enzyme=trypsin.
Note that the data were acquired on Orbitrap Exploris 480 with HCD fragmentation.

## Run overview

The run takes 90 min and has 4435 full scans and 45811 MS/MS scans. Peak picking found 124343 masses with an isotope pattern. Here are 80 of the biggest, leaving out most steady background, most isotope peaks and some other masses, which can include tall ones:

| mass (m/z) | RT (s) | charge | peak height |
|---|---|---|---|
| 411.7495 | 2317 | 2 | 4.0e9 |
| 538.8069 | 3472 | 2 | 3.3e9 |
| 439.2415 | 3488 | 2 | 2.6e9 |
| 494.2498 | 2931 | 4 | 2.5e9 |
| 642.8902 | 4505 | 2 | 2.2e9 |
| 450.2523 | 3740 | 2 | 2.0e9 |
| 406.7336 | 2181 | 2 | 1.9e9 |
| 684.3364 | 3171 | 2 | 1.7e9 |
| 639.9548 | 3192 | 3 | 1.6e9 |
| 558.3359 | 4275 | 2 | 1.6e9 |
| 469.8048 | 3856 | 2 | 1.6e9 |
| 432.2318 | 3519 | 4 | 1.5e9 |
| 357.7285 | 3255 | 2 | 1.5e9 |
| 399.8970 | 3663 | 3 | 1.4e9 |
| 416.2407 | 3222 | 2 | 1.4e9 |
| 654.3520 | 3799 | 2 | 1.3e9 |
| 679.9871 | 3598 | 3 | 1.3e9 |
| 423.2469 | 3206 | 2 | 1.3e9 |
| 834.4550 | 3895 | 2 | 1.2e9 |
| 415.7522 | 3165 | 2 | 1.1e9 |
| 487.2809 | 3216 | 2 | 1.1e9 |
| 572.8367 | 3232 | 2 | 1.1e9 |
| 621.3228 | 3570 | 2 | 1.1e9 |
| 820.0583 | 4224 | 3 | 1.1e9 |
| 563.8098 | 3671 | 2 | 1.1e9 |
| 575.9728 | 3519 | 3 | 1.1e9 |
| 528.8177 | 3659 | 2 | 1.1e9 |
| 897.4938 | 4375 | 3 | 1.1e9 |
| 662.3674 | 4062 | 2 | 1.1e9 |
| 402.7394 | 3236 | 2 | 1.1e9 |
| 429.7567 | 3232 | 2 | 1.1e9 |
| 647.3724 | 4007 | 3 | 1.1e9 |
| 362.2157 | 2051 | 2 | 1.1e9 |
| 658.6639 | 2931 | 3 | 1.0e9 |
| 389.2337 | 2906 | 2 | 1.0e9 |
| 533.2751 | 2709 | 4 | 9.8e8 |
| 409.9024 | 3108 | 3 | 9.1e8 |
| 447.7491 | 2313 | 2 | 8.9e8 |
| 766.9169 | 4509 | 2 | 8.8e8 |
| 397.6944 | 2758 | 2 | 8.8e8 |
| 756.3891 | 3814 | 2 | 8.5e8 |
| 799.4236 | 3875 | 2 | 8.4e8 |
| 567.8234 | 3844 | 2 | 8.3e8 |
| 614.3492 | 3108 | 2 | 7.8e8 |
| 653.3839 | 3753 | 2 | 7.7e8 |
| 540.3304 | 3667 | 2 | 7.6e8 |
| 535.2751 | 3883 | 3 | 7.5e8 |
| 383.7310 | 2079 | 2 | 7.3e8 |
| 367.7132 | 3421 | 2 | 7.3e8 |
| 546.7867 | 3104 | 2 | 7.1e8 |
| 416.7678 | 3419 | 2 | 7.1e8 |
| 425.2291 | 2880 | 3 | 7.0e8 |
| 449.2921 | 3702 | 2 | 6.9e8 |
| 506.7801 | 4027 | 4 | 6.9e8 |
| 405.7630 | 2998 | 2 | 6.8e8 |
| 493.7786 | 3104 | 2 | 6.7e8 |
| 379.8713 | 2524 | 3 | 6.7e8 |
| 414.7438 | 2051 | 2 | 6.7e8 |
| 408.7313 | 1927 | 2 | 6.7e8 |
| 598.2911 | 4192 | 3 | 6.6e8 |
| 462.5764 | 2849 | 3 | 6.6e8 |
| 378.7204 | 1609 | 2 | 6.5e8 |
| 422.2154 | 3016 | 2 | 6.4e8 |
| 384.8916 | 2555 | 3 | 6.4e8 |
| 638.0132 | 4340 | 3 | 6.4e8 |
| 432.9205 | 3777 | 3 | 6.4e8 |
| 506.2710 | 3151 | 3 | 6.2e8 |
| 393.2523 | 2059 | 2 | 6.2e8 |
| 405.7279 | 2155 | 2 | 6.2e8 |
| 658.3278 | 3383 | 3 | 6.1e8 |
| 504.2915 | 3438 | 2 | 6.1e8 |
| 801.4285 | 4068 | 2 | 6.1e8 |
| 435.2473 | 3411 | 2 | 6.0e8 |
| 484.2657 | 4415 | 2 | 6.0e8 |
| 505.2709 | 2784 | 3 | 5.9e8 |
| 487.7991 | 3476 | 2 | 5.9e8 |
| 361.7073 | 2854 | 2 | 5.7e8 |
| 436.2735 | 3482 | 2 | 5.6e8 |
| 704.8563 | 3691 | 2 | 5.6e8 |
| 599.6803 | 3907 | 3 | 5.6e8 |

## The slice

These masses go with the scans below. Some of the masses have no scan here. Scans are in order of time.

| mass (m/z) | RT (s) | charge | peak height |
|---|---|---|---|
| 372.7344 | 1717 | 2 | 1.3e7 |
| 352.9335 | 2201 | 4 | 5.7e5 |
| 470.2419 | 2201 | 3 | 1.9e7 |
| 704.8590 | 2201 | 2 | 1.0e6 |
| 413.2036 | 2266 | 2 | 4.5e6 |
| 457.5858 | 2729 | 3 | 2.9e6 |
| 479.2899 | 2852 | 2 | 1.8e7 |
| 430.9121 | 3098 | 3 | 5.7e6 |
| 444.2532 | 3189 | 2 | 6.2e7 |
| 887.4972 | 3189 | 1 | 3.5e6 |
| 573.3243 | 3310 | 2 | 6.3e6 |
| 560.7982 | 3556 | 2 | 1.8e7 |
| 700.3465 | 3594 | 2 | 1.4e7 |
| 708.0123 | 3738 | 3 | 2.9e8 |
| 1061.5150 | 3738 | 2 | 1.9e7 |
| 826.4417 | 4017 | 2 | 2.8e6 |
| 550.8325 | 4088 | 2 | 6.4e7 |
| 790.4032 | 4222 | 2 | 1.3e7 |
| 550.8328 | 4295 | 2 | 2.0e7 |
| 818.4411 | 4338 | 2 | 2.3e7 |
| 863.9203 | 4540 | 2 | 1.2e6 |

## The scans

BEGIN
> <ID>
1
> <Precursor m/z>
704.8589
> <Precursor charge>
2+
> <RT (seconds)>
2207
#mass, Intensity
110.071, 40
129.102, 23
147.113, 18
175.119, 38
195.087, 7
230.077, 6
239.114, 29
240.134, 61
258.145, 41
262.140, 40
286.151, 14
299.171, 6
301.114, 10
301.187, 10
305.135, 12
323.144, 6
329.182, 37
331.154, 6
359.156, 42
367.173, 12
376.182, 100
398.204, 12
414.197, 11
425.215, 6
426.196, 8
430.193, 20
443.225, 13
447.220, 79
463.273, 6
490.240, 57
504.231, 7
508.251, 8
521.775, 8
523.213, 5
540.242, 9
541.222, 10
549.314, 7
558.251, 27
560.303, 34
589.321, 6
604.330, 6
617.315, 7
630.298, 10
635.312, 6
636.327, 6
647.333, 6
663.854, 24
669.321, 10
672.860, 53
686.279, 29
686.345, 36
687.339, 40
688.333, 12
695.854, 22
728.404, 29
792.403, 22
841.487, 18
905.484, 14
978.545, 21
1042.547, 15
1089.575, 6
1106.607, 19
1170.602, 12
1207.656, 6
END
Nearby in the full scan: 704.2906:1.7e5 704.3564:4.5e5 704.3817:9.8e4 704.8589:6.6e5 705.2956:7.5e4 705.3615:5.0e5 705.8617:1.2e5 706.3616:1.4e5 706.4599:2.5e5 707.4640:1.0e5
Ion assignments: immonium H at 110.071; y1 at 175.119; b2 at 239.114; y2-NH3 at 286.151; b3 at 367.173; b4 at 504.231; y9^2+ at 521.775; a5 at 589.321; y11-CH4SO^2+ at 604.330; b5 at 617.315; y11^2+ at 636.327; prec-CH4SO^2+ at 672.860; prec-H2O^2+ at 695.854; y7-CH4SO at 728.404; y7 at 792.403; y8-CH4SO at 841.487; y8 at 905.484; y9-CH4SO at 978.545; y9 at 1042.547; y10-CH4SO at 1106.607; y10 at 1170.602; y11-CH4SO at 1207.656
Proposed sequence: HTQHLGAM[Oxidation]LTQR
Estimated confidence: 0.99

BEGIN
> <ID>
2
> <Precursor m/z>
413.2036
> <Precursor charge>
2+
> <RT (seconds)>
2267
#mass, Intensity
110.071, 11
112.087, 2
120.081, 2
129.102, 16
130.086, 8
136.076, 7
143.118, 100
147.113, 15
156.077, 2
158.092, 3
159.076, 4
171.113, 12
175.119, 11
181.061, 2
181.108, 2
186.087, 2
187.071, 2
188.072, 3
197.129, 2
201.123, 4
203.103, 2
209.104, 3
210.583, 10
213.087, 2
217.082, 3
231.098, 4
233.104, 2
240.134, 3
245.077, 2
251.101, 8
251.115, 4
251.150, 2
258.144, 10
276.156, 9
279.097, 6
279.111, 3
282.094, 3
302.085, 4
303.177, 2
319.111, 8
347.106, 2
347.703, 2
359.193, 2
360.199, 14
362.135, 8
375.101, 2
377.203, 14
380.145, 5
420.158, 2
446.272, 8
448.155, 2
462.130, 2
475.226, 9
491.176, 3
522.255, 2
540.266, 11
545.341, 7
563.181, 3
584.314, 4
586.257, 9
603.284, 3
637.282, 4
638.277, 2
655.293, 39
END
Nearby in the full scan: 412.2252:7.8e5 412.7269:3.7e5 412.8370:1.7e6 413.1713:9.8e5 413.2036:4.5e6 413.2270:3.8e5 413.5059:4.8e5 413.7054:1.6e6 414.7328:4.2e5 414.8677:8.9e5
Ion assignments: y1-H2O at 129.102; y1-NH3 at 130.086; immonium Y at 136.076; a2 at 143.118; y1 at 147.113; b2 at 171.113; int(TE-CO) at 203.103; int(TE-H2O) at 213.087; int(TE) at 231.098; int(DY-CO) at 251.101; a3 at 258.144; y2 at 276.156; int(DY) at 279.097; y3-H2O at 359.193; int(DYT-H2O) at 362.135; y3 at 377.203; int(DYT) at 380.145; y4-H2O at 522.255; y4 at 540.266; y5-H2O at 637.282; y5 at 655.293
Proposed sequence: GIDYTEK
Estimated confidence: 0.99

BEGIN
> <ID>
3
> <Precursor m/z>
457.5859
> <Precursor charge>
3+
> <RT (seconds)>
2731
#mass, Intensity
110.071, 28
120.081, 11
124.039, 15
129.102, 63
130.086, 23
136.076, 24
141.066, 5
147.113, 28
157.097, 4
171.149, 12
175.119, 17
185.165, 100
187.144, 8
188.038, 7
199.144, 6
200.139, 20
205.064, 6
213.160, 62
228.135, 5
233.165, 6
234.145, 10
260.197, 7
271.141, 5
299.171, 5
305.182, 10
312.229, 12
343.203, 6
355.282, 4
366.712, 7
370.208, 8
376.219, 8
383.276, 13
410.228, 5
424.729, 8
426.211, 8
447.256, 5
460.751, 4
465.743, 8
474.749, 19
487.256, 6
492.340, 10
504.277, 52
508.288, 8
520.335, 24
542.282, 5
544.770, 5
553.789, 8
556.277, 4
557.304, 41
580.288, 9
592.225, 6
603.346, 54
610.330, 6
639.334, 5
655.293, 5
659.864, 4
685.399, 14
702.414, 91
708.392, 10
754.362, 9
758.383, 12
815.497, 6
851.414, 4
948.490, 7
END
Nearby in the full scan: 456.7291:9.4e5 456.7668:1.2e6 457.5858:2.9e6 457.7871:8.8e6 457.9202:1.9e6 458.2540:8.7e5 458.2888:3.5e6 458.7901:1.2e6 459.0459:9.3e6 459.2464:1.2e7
Ion assignments: immonium H at 110.071; y1-H2O at 129.102; y1-NH3 at 130.086; immonium Y at 136.076; y1 at 147.113; y2 at 260.197; a3 at 355.282; b6^2+ at 366.712; b3 at 383.276; b7^2+ at 410.228; y7^2+ at 426.211; b8-H2O^2+ at 465.743; b8^2+ at 474.749; a4 at 492.340; b4 at 520.335; y9-H2O^2+ at 542.282; b9^2+ at 556.277; int(PDSEY) at 592.225; y5 at 639.334; y6 at 754.362; y7 at 851.414; b8 at 948.490
Proposed sequence: RLLHPDSEYLK
Estimated confidence: 0.99

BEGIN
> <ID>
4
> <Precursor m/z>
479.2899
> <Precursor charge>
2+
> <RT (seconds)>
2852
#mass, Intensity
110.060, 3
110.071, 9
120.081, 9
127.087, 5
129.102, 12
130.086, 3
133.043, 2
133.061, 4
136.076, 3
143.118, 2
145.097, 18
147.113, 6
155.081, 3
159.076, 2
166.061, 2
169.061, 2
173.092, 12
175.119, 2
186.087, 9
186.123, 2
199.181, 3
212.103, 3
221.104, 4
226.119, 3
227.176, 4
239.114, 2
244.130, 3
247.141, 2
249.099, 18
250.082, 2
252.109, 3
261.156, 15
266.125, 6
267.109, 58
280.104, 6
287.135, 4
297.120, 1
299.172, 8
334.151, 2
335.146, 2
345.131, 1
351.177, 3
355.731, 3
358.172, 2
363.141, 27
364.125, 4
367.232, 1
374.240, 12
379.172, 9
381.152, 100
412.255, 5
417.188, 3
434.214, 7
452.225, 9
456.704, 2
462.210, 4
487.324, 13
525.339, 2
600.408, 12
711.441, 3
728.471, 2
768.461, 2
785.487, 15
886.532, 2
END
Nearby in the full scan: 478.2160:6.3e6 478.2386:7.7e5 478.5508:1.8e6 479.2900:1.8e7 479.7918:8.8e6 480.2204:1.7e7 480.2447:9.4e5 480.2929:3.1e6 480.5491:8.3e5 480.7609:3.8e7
Ion assignments: y1-H2O at 129.102; y1-NH3 at 130.086; a2 at 145.097; y1 at 147.113; b2-H2O at 155.081; b2 at 173.092; b3-H2O at 212.103; y2-NH3 at 244.130; y2 at 261.156; int(TGQ) at 287.135; int(GQI) at 299.172; b4 at 358.172; y3 at 374.240; int(GQIL) at 412.255; y4 at 487.324; y5 at 600.408; y6-NH3 at 711.441; y6 at 728.471; y7-NH3 at 768.461; y7 at 785.487; y8 at 886.532
Proposed sequence: ATGQILLNK
Estimated confidence: 0.99

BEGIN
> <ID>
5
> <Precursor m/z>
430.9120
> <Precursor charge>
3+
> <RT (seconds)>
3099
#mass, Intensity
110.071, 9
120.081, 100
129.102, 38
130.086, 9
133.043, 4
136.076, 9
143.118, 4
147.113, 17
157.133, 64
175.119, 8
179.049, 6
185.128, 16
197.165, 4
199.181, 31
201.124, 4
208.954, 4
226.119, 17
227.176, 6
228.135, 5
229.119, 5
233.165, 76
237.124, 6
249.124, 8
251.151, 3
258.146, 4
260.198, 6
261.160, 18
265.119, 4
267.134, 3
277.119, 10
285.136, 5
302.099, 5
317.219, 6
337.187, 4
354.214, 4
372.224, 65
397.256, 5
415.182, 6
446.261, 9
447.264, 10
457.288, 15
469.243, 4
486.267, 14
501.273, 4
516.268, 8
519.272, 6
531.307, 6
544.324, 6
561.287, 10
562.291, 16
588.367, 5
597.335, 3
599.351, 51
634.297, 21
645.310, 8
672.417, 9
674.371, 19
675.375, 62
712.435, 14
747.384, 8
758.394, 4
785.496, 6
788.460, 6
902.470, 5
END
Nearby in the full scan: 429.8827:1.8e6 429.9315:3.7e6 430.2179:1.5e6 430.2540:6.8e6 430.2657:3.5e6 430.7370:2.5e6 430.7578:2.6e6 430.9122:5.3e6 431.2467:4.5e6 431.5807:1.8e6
Ion assignments: immonium H at 110.071; immonium F at 120.081; y1-H2O at 129.102; y1-NH3 at 130.086; y1 at 147.113; y2 at 260.198; b3-NH3 at 372.224; y3 at 397.256; b8^2+ at 516.268; y4 at 544.324; y7 at 902.470
Proposed sequence: KIFTEQFHLK
Estimated confidence: 0.70

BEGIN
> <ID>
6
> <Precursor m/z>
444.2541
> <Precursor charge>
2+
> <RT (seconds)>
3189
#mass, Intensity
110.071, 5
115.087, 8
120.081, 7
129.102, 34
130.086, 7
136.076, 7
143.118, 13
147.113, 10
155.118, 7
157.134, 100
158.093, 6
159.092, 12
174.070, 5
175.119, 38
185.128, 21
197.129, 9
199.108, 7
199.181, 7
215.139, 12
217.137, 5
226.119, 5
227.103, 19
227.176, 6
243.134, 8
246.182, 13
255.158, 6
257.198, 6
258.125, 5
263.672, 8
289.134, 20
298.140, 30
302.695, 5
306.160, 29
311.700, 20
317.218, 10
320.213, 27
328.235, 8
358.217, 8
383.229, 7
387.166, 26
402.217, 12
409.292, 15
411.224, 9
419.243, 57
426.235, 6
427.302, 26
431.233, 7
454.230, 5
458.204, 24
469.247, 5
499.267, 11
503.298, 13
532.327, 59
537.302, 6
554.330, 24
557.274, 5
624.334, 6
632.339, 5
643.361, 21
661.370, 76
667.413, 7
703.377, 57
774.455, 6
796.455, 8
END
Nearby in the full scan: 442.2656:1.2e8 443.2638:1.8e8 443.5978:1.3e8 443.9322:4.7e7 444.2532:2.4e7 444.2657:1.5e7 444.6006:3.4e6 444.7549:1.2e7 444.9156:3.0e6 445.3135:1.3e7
Ion assignments: y1-H2O at 129.102; y1-NH3 at 130.086; y1 at 147.113; a2 at 157.134; immonium W at 159.092; b2 at 185.128; y2 at 246.182; y3 at 317.218; int(AEW) at 387.166; int(AEWA) at 458.204; y4 at 503.298; y5 at 632.339; y6 at 703.377
Proposed sequence: AIAEWAVK
Estimated confidence: 0.95

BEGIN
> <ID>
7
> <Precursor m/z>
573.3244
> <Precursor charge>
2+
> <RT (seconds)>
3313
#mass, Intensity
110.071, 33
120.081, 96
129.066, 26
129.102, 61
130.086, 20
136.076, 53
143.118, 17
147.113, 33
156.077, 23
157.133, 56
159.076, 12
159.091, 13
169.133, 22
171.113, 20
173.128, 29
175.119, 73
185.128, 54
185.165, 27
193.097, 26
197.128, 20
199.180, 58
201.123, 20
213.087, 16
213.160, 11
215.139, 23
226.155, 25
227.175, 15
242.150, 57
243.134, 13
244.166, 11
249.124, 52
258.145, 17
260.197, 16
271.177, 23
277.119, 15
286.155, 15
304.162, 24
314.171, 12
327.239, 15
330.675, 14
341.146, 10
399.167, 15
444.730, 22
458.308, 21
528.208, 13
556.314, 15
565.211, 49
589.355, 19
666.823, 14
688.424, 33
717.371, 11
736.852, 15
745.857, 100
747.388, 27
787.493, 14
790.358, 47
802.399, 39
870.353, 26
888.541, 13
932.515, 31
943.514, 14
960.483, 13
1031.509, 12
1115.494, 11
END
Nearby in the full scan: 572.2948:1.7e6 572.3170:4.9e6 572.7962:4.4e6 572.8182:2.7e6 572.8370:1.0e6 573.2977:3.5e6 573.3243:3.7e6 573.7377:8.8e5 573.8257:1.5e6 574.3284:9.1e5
Ion assignments: b2 at 129.066; y1-H2O at 129.102; y1-NH3 at 130.086; y1 at 147.113; y2 at 260.197; b4-H2O at 341.146; y5 at 589.355; y6 at 688.424; y7 at 787.493; y8 at 888.541
Proposed sequence: GAETVVTVELK
Estimated confidence: 0.90

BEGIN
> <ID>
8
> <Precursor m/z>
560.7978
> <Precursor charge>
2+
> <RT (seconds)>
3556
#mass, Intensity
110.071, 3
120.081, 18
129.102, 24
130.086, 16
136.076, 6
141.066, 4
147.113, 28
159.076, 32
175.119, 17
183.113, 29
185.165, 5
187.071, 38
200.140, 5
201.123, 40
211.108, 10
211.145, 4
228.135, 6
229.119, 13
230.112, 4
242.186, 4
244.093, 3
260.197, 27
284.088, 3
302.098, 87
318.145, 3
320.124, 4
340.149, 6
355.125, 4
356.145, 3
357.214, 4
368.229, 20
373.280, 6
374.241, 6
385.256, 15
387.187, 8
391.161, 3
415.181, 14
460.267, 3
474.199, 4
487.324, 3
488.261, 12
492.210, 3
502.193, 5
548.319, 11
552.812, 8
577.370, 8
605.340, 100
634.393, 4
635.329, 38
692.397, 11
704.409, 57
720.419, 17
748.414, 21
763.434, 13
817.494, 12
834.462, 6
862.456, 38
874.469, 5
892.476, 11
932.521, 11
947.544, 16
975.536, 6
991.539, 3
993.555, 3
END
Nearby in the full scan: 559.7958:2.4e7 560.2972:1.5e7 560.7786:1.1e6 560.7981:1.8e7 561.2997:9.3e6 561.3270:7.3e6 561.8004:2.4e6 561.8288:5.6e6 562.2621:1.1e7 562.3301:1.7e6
Ion assignments: immonium F at 120.081; y1-H2O at 129.102; y1-NH3 at 130.086; y1 at 147.113; a2 at 201.123; b2-H2O at 211.108; b2 at 229.119; y2-H2O at 242.186; int(ADG) at 244.093; y2 at 260.197; int(DGF) at 320.124; b3-H2O at 340.149; y3 at 373.280; int(ADGF) at 391.161; int(VEAD) at 415.181; y5 at 577.370; y6 at 692.397; y7 at 763.434; y8-H2O at 874.469; y8 at 892.476; y9 at 991.539
Proposed sequence: EVEADGFILK
Estimated confidence: 0.99
Probably co-isolated: RSPFFINLK/2 at m/z 561.33, with y3 at 374.241; y4 at 487.324; b4 at 488.261; y5 at 634.393; b5 at 635.329; b6 at 748.414; b7 at 862.456; b8 at 975.536

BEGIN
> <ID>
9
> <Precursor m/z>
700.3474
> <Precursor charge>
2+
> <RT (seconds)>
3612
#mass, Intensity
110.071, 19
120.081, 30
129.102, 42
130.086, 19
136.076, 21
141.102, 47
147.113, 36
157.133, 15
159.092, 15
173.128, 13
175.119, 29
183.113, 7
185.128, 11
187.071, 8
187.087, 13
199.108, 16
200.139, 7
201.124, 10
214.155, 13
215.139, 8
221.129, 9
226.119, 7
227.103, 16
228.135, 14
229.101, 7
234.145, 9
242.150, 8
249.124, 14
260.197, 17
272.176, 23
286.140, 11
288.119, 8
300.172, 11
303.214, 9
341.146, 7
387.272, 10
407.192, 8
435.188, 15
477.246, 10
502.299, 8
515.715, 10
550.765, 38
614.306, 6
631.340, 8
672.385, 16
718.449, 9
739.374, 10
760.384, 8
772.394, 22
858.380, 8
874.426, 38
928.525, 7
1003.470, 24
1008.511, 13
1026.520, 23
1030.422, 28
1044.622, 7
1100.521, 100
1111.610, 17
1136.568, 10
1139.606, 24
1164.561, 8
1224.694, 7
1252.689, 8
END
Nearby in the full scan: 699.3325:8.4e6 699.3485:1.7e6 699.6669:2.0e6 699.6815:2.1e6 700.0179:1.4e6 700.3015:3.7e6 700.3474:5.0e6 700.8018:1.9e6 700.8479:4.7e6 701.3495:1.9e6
Ion assignments: immonium W at 159.092; y1 at 175.119; a2 at 272.176; b2 at 300.172; int(PEN) at 341.146; y3 at 387.272; y4 at 502.299; y9^2+ at 550.765; y5 at 631.340; y6 at 760.384; y7 at 874.426; y8 at 1003.470; y9 at 1100.521
Proposed sequence: LWPENEEDVLR
Estimated confidence: 0.99

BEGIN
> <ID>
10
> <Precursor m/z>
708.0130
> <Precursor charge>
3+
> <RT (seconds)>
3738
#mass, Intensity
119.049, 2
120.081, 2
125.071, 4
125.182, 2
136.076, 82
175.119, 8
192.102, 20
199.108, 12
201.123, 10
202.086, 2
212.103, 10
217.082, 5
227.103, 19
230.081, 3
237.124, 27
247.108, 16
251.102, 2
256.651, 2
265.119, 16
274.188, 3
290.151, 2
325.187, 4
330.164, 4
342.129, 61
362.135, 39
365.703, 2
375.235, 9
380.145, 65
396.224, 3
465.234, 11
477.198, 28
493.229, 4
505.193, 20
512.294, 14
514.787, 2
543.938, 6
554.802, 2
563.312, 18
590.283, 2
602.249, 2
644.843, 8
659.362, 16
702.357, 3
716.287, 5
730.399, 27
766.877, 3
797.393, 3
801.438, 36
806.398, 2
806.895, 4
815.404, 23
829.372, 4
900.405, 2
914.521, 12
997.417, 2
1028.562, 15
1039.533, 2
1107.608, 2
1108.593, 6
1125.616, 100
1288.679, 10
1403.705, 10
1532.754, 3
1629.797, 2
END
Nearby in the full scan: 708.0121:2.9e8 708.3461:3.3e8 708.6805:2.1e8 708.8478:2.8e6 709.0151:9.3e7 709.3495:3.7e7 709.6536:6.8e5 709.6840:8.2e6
Ion assignments: immonium F at 120.081; immonium Y at 136.076; y1 at 175.119; int(PE-CO) at 199.108; int(TV) at 201.123; int(PN) at 212.103; int(TD) at 217.082; int(PE) at 227.103; a2 at 237.124; b2-H2O at 247.108; y4^2+ at 256.651; b2 at 265.119; y2 at 274.188; int(AAF) at 290.151; int(PNL) at 325.187; int(TDL) at 330.164; int(PED) at 342.129; b3-H2O at 362.135; y6^2+ at 365.703; y3 at 375.235; b3 at 380.145; int(PNLA) at 396.224; a4 at 465.234; b4 at 493.229; int(PEDY) at 505.193; y4 at 512.294; y9^2+ at 514.787; y10-NH3^2+ at 554.802; y10^2+ at 563.312; b5 at 590.283; int(PEDYP) at 602.249; y11^2+ at 644.843; y5 at 659.362; y12^2+ at 702.357; int(PEDYPN) at 716.287; y6 at 730.399; y13^2+ at 766.877; y7 at 801.438; y14-H2O^2+ at 806.398; y14-NH3^2+ at 806.895; y14^2+ at 815.404; y8 at 914.521; b8 at 997.417; y9 at 1028.562; y10-H2O at 1107.608; y10-NH3 at 1108.593; y10 at 1125.616; y11 at 1288.679; y12 at 1403.705; y13 at 1532.754; y14 at 1629.797
Proposed sequence: YTDLPEDYPNLAAFHTVR
Estimated confidence: 0.99

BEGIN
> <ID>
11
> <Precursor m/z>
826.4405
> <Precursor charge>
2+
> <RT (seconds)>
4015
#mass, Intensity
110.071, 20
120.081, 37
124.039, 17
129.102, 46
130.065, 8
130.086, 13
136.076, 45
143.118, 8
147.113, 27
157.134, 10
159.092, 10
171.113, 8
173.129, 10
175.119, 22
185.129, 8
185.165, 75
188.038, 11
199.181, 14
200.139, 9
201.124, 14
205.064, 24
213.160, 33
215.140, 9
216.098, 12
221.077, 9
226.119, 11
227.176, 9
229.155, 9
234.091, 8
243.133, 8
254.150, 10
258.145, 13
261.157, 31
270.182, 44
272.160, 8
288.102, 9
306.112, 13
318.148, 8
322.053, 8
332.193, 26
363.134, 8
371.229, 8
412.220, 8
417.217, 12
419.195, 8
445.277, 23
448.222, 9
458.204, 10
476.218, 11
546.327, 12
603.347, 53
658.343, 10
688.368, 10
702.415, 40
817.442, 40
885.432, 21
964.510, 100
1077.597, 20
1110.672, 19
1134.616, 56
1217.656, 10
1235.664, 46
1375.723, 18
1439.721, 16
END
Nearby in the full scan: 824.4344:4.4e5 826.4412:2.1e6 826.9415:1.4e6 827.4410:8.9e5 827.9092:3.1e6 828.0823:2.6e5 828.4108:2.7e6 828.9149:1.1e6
Ion assignments: immonium F at 120.081; y1-H2O at 129.102; y1-NH3 at 130.086; int(LG-CO) at 143.118; y1 at 147.113; int(LA-CO) at 157.134; int(LG) at 171.113; int(LA) at 185.129; a2 at 185.165; int(GM[Oxidation]) at 205.064; b2 at 213.160; int(TL) at 215.140; int(TGI-H2O) at 254.150; int(VGT) at 258.145; y2 at 261.157; b3 at 270.182; int(TGI) at 272.160; int(GM[Oxidation]T-H2O) at 288.102; int(GM[Oxidation]T) at 306.112; int(LGM[Oxidation]) at 318.148; y3 at 332.193; int(GM[Oxidation]TG) at 363.134; int(VGTL) at 371.229; b4 at 417.217; int(LGM[Oxidation]T) at 419.195; y4 at 445.277; y5 at 546.327; y6 at 603.347; b7 at 688.368; y7 at 702.415; y8 at 817.442; y9 at 964.510; y10 at 1077.597; y11 at 1134.616; y12-H2O at 1217.656; y12 at 1235.664; y14-CH4SO at 1375.723; y14 at 1439.721
Proposed sequence: VLGM[Oxidation]TGIFDVGTLANK
Estimated confidence: 0.99

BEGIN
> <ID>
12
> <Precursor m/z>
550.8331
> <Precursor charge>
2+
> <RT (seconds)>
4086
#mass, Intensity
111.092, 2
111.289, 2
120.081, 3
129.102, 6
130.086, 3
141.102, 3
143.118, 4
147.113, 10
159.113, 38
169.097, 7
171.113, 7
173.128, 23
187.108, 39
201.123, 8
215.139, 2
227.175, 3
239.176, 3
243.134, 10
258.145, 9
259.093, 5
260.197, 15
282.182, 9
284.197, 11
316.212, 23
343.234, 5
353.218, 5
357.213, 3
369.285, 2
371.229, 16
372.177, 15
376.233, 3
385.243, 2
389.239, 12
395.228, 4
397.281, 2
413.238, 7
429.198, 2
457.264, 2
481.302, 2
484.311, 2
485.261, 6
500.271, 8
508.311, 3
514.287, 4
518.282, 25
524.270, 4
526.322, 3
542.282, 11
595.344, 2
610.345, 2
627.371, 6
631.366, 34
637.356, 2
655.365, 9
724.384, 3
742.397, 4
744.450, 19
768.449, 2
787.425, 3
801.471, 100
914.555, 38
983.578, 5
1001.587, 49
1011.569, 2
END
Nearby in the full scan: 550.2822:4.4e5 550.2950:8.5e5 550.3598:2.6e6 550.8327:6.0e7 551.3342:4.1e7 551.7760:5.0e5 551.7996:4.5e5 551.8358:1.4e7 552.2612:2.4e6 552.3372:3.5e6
Ion assignments: y1-H2O at 129.102; y1-NH3 at 130.086; int(LG-CO) at 143.118; y1 at 147.113; a2 at 159.113; b2-H2O at 169.097; int(LG) at 171.113; int(SL-CO) at 173.128; b2 at 187.108; int(SL) at 201.123; int(LE-CO) at 215.139; int(LL) at 227.175; int(LE) at 243.134; int(SLG) at 258.145; int(EE) at 259.093; y2 at 260.197; b3-H2O at 282.182; int(LGL) at 284.197; b4 at 357.213; y3-H2O at 371.229; int(LEE) at 372.177; y3 at 389.239; int(LGLL) at 397.281; int(GLLE) at 413.238; int(LLEE) at 485.261; y4-H2O at 500.271; y4 at 518.282; y5 at 631.366; y6 at 744.450; y7 at 801.471; y8 at 914.555; y9-H2O at 983.578; y9 at 1001.587
Proposed sequence: VSLGLLEELK
Estimated confidence: 0.99

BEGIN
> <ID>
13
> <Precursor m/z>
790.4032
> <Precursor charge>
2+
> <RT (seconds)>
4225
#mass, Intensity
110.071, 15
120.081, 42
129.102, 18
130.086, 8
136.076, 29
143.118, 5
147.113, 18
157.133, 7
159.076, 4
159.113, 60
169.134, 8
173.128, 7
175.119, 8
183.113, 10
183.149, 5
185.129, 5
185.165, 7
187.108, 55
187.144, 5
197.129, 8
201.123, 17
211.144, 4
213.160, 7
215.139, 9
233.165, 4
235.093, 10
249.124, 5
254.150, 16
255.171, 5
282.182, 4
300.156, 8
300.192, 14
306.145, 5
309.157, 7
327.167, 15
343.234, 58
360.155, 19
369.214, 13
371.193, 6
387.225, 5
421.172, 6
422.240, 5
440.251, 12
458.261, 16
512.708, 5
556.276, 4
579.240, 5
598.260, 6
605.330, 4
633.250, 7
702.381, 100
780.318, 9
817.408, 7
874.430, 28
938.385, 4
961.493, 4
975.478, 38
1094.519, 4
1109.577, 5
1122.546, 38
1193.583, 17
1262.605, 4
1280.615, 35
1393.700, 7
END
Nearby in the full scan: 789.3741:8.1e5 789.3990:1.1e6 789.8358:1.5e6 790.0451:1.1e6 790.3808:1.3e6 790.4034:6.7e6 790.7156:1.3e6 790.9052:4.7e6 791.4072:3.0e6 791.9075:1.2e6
Ion assignments: immonium F at 120.081; y1-H2O at 129.102; y1-NH3 at 130.086; y1 at 147.113; int(SA) at 159.076; a2 at 159.113; int(PV-CO) at 169.134; int(IS-CO) at 173.128; int(IS-H2O) at 183.113; int(VI-CO) at 185.165; b2 at 187.108; int(PV) at 197.129; int(IS) at 201.123; int(VI) at 213.160; int(FT) at 249.124; b3-H2O at 282.182; b3 at 300.192; int(SAF) at 306.145; y3 at 343.234; int(DPF) at 360.155; b4-H2O at 369.214; b4 at 387.225; int(FTGD) at 421.172; b5-H2O at 440.251; b5 at 458.261; int(PFDPV) at 556.276; b6 at 605.330; y6 at 702.381; y7 at 817.408; y8 at 874.430; b10 at 975.478; b11 at 1122.546; y11 at 1193.583; y12-H2O at 1262.605; y12 at 1280.615; y13 at 1393.700
Proposed sequence: SVISAFTGDPFDPVK
Estimated confidence: 0.99

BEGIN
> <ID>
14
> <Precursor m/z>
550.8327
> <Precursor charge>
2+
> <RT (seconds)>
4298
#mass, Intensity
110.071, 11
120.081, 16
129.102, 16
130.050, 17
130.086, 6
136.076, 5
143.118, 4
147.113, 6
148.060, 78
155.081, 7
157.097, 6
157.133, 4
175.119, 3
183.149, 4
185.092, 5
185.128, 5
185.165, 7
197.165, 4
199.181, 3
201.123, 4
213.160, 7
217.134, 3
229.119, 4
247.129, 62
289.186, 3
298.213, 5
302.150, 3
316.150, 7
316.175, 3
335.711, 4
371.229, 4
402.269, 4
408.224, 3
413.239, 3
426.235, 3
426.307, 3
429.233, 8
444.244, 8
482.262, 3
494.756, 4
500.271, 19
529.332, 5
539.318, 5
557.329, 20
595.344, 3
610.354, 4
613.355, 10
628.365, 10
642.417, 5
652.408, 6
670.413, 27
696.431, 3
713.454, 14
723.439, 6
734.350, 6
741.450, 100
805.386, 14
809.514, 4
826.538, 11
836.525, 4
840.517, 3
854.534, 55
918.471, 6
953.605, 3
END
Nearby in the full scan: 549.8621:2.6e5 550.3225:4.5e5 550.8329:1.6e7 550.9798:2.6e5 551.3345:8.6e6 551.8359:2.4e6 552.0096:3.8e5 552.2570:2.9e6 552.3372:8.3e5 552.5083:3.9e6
Ion assignments: y1-H2O at 130.050; y1 at 148.060; int(LA-CO) at 157.133; int(LA) at 185.128; int(IV-CO) at 185.165; int(LS) at 201.123; int(IV) at 213.160; y2-H2O at 229.119; y2 at 247.129; int(ILA) at 298.213; int(LSD) at 316.150; b6^2+ at 335.711; b7^2+ at 371.229; y4-H2O at 413.239; b4-H2O at 426.235; int(LSDI) at 429.233; b4 at 444.244; a5 at 529.332; b5-H2O at 539.318; b5 at 557.329; a6 at 642.417; b6-H2O at 652.408; b6 at 670.413; a7 at 713.454; b7-H2O at 723.439; b7 at 741.450; a8 at 826.538; b8-H2O at 836.525; b8 at 854.534; b9 at 953.605
Proposed sequence: KLSDILAIVE
Estimated confidence: 0.99

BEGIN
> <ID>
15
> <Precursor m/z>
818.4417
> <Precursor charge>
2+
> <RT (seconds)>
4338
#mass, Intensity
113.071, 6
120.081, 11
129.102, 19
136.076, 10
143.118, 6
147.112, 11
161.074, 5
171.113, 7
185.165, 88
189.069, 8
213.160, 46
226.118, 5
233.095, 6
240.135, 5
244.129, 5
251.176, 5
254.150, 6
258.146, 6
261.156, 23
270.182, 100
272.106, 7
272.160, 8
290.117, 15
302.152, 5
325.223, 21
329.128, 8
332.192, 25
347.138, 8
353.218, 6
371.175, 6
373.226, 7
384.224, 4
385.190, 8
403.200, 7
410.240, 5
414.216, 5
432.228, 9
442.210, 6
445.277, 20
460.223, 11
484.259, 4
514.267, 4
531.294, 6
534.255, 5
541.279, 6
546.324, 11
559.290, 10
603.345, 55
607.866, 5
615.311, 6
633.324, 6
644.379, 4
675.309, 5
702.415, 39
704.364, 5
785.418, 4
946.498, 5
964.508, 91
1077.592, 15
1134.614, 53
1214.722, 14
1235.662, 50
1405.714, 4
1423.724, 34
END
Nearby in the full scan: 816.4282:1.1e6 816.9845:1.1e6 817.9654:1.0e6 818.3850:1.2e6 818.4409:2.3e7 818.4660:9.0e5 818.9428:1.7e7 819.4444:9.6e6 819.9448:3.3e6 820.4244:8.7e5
Compared with scan 11, the neutral mass is about 16.00 Da lighter. Shared peaks include scan 11's y4, y5, y6, y7, y9, y10, y11 and y12. Moved by the same mass: scan 11's y14 to 1423.724.
Ion assignments: immonium F at 120.081; y1-H2O at 129.102; int(LG-CO) at 143.118; y1 at 147.112; int(GM-CO) at 161.074; int(LG) at 171.113; a2 at 185.165; int(GM) at 189.069; b2 at 213.160; int(MT) at 233.095; int(VGT-H2O) at 240.135; y2-NH3 at 244.129; int(TGI-H2O) at 254.150; int(VGT) at 258.146; y2 at 261.156; b3 at 270.182; int(GMT-H2O) at 272.106; int(TGI) at 272.160; int(GMT) at 290.117; int(LGM) at 302.152; y3 at 332.192; int(GMTG) at 347.138; int(LGMT) at 403.200; y4 at 445.277; b5-H2O at 484.259; a6 at 531.294; b6-H2O at 541.279; y5 at 546.324; b6 at 559.290; y6 at 603.345; y7 at 702.415; y9-H2O at 946.498; y9 at 964.508; y10 at 1077.592; y11 at 1134.614; y12 at 1235.662; y14-H2O at 1405.714; y14 at 1423.724
Proposed sequence: VLGMTGIFDVGTLANK
Estimated confidence: 0.99

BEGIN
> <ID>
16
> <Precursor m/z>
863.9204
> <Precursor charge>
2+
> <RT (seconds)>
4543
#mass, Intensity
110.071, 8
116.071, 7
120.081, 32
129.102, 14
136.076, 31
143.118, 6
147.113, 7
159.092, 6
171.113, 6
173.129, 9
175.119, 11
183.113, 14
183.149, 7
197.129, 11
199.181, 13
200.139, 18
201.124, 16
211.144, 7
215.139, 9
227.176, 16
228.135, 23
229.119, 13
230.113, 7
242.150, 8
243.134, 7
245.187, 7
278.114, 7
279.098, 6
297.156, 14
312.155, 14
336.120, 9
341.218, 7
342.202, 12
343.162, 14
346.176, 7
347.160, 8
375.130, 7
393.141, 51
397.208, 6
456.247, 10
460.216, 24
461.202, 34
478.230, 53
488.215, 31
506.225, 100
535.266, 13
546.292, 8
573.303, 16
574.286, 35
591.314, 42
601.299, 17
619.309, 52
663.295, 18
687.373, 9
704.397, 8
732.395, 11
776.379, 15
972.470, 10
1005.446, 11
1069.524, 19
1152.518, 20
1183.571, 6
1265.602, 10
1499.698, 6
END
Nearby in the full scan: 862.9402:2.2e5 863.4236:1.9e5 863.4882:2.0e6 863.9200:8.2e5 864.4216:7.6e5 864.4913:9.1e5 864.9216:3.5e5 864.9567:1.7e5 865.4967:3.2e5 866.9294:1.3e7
Ion assignments: immonium F at 120.081; y1 at 175.119; a2 at 200.139; b2 at 228.135; b3-H2O at 297.156; y5 at 663.295; y6 at 776.379; y8 at 1005.446; y9 at 1152.518; y10 at 1265.602; y12 at 1499.698
Proposed sequence: NLSFLFNDLPMMER
Estimated confidence: 0.99

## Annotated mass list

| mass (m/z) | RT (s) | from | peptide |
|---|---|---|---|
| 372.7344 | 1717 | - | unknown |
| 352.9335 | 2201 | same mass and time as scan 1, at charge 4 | HTQHLGAM[Oxidation]LTQR |
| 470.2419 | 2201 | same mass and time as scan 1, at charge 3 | HTQHLGAM[Oxidation]LTQR |
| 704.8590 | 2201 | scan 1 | HTQHLGAM[Oxidation]LTQR |
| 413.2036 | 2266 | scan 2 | GIDYTEK |
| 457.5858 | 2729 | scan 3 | RLLHPDSEYLK |
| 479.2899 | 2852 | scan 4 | ATGQILLNK |
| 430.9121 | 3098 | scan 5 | KIFTEQFHLK (uncertain) |
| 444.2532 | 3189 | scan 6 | AIAEWAVK |
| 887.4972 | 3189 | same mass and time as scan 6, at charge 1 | AIAEWAVK |
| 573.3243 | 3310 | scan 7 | GAETVVTVELK |
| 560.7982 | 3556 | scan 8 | EVEADGFILK |
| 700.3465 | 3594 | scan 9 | LWPENEEDVLR |
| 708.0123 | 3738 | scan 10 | YTDLPEDYPNLAAFHTVR |
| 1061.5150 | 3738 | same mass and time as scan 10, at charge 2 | YTDLPEDYPNLAAFHTVR |
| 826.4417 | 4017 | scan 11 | VLGM[Oxidation]TGIFDVGTLANK |
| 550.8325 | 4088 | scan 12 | VSLGLLEELK |
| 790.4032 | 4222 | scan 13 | SVISAFTGDPFDPVK |
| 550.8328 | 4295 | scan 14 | KLSDILAIVE |
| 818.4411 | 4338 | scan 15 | VLGMTGIFDVGTLANK |
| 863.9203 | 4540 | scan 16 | NLSFLFNDLPMMER |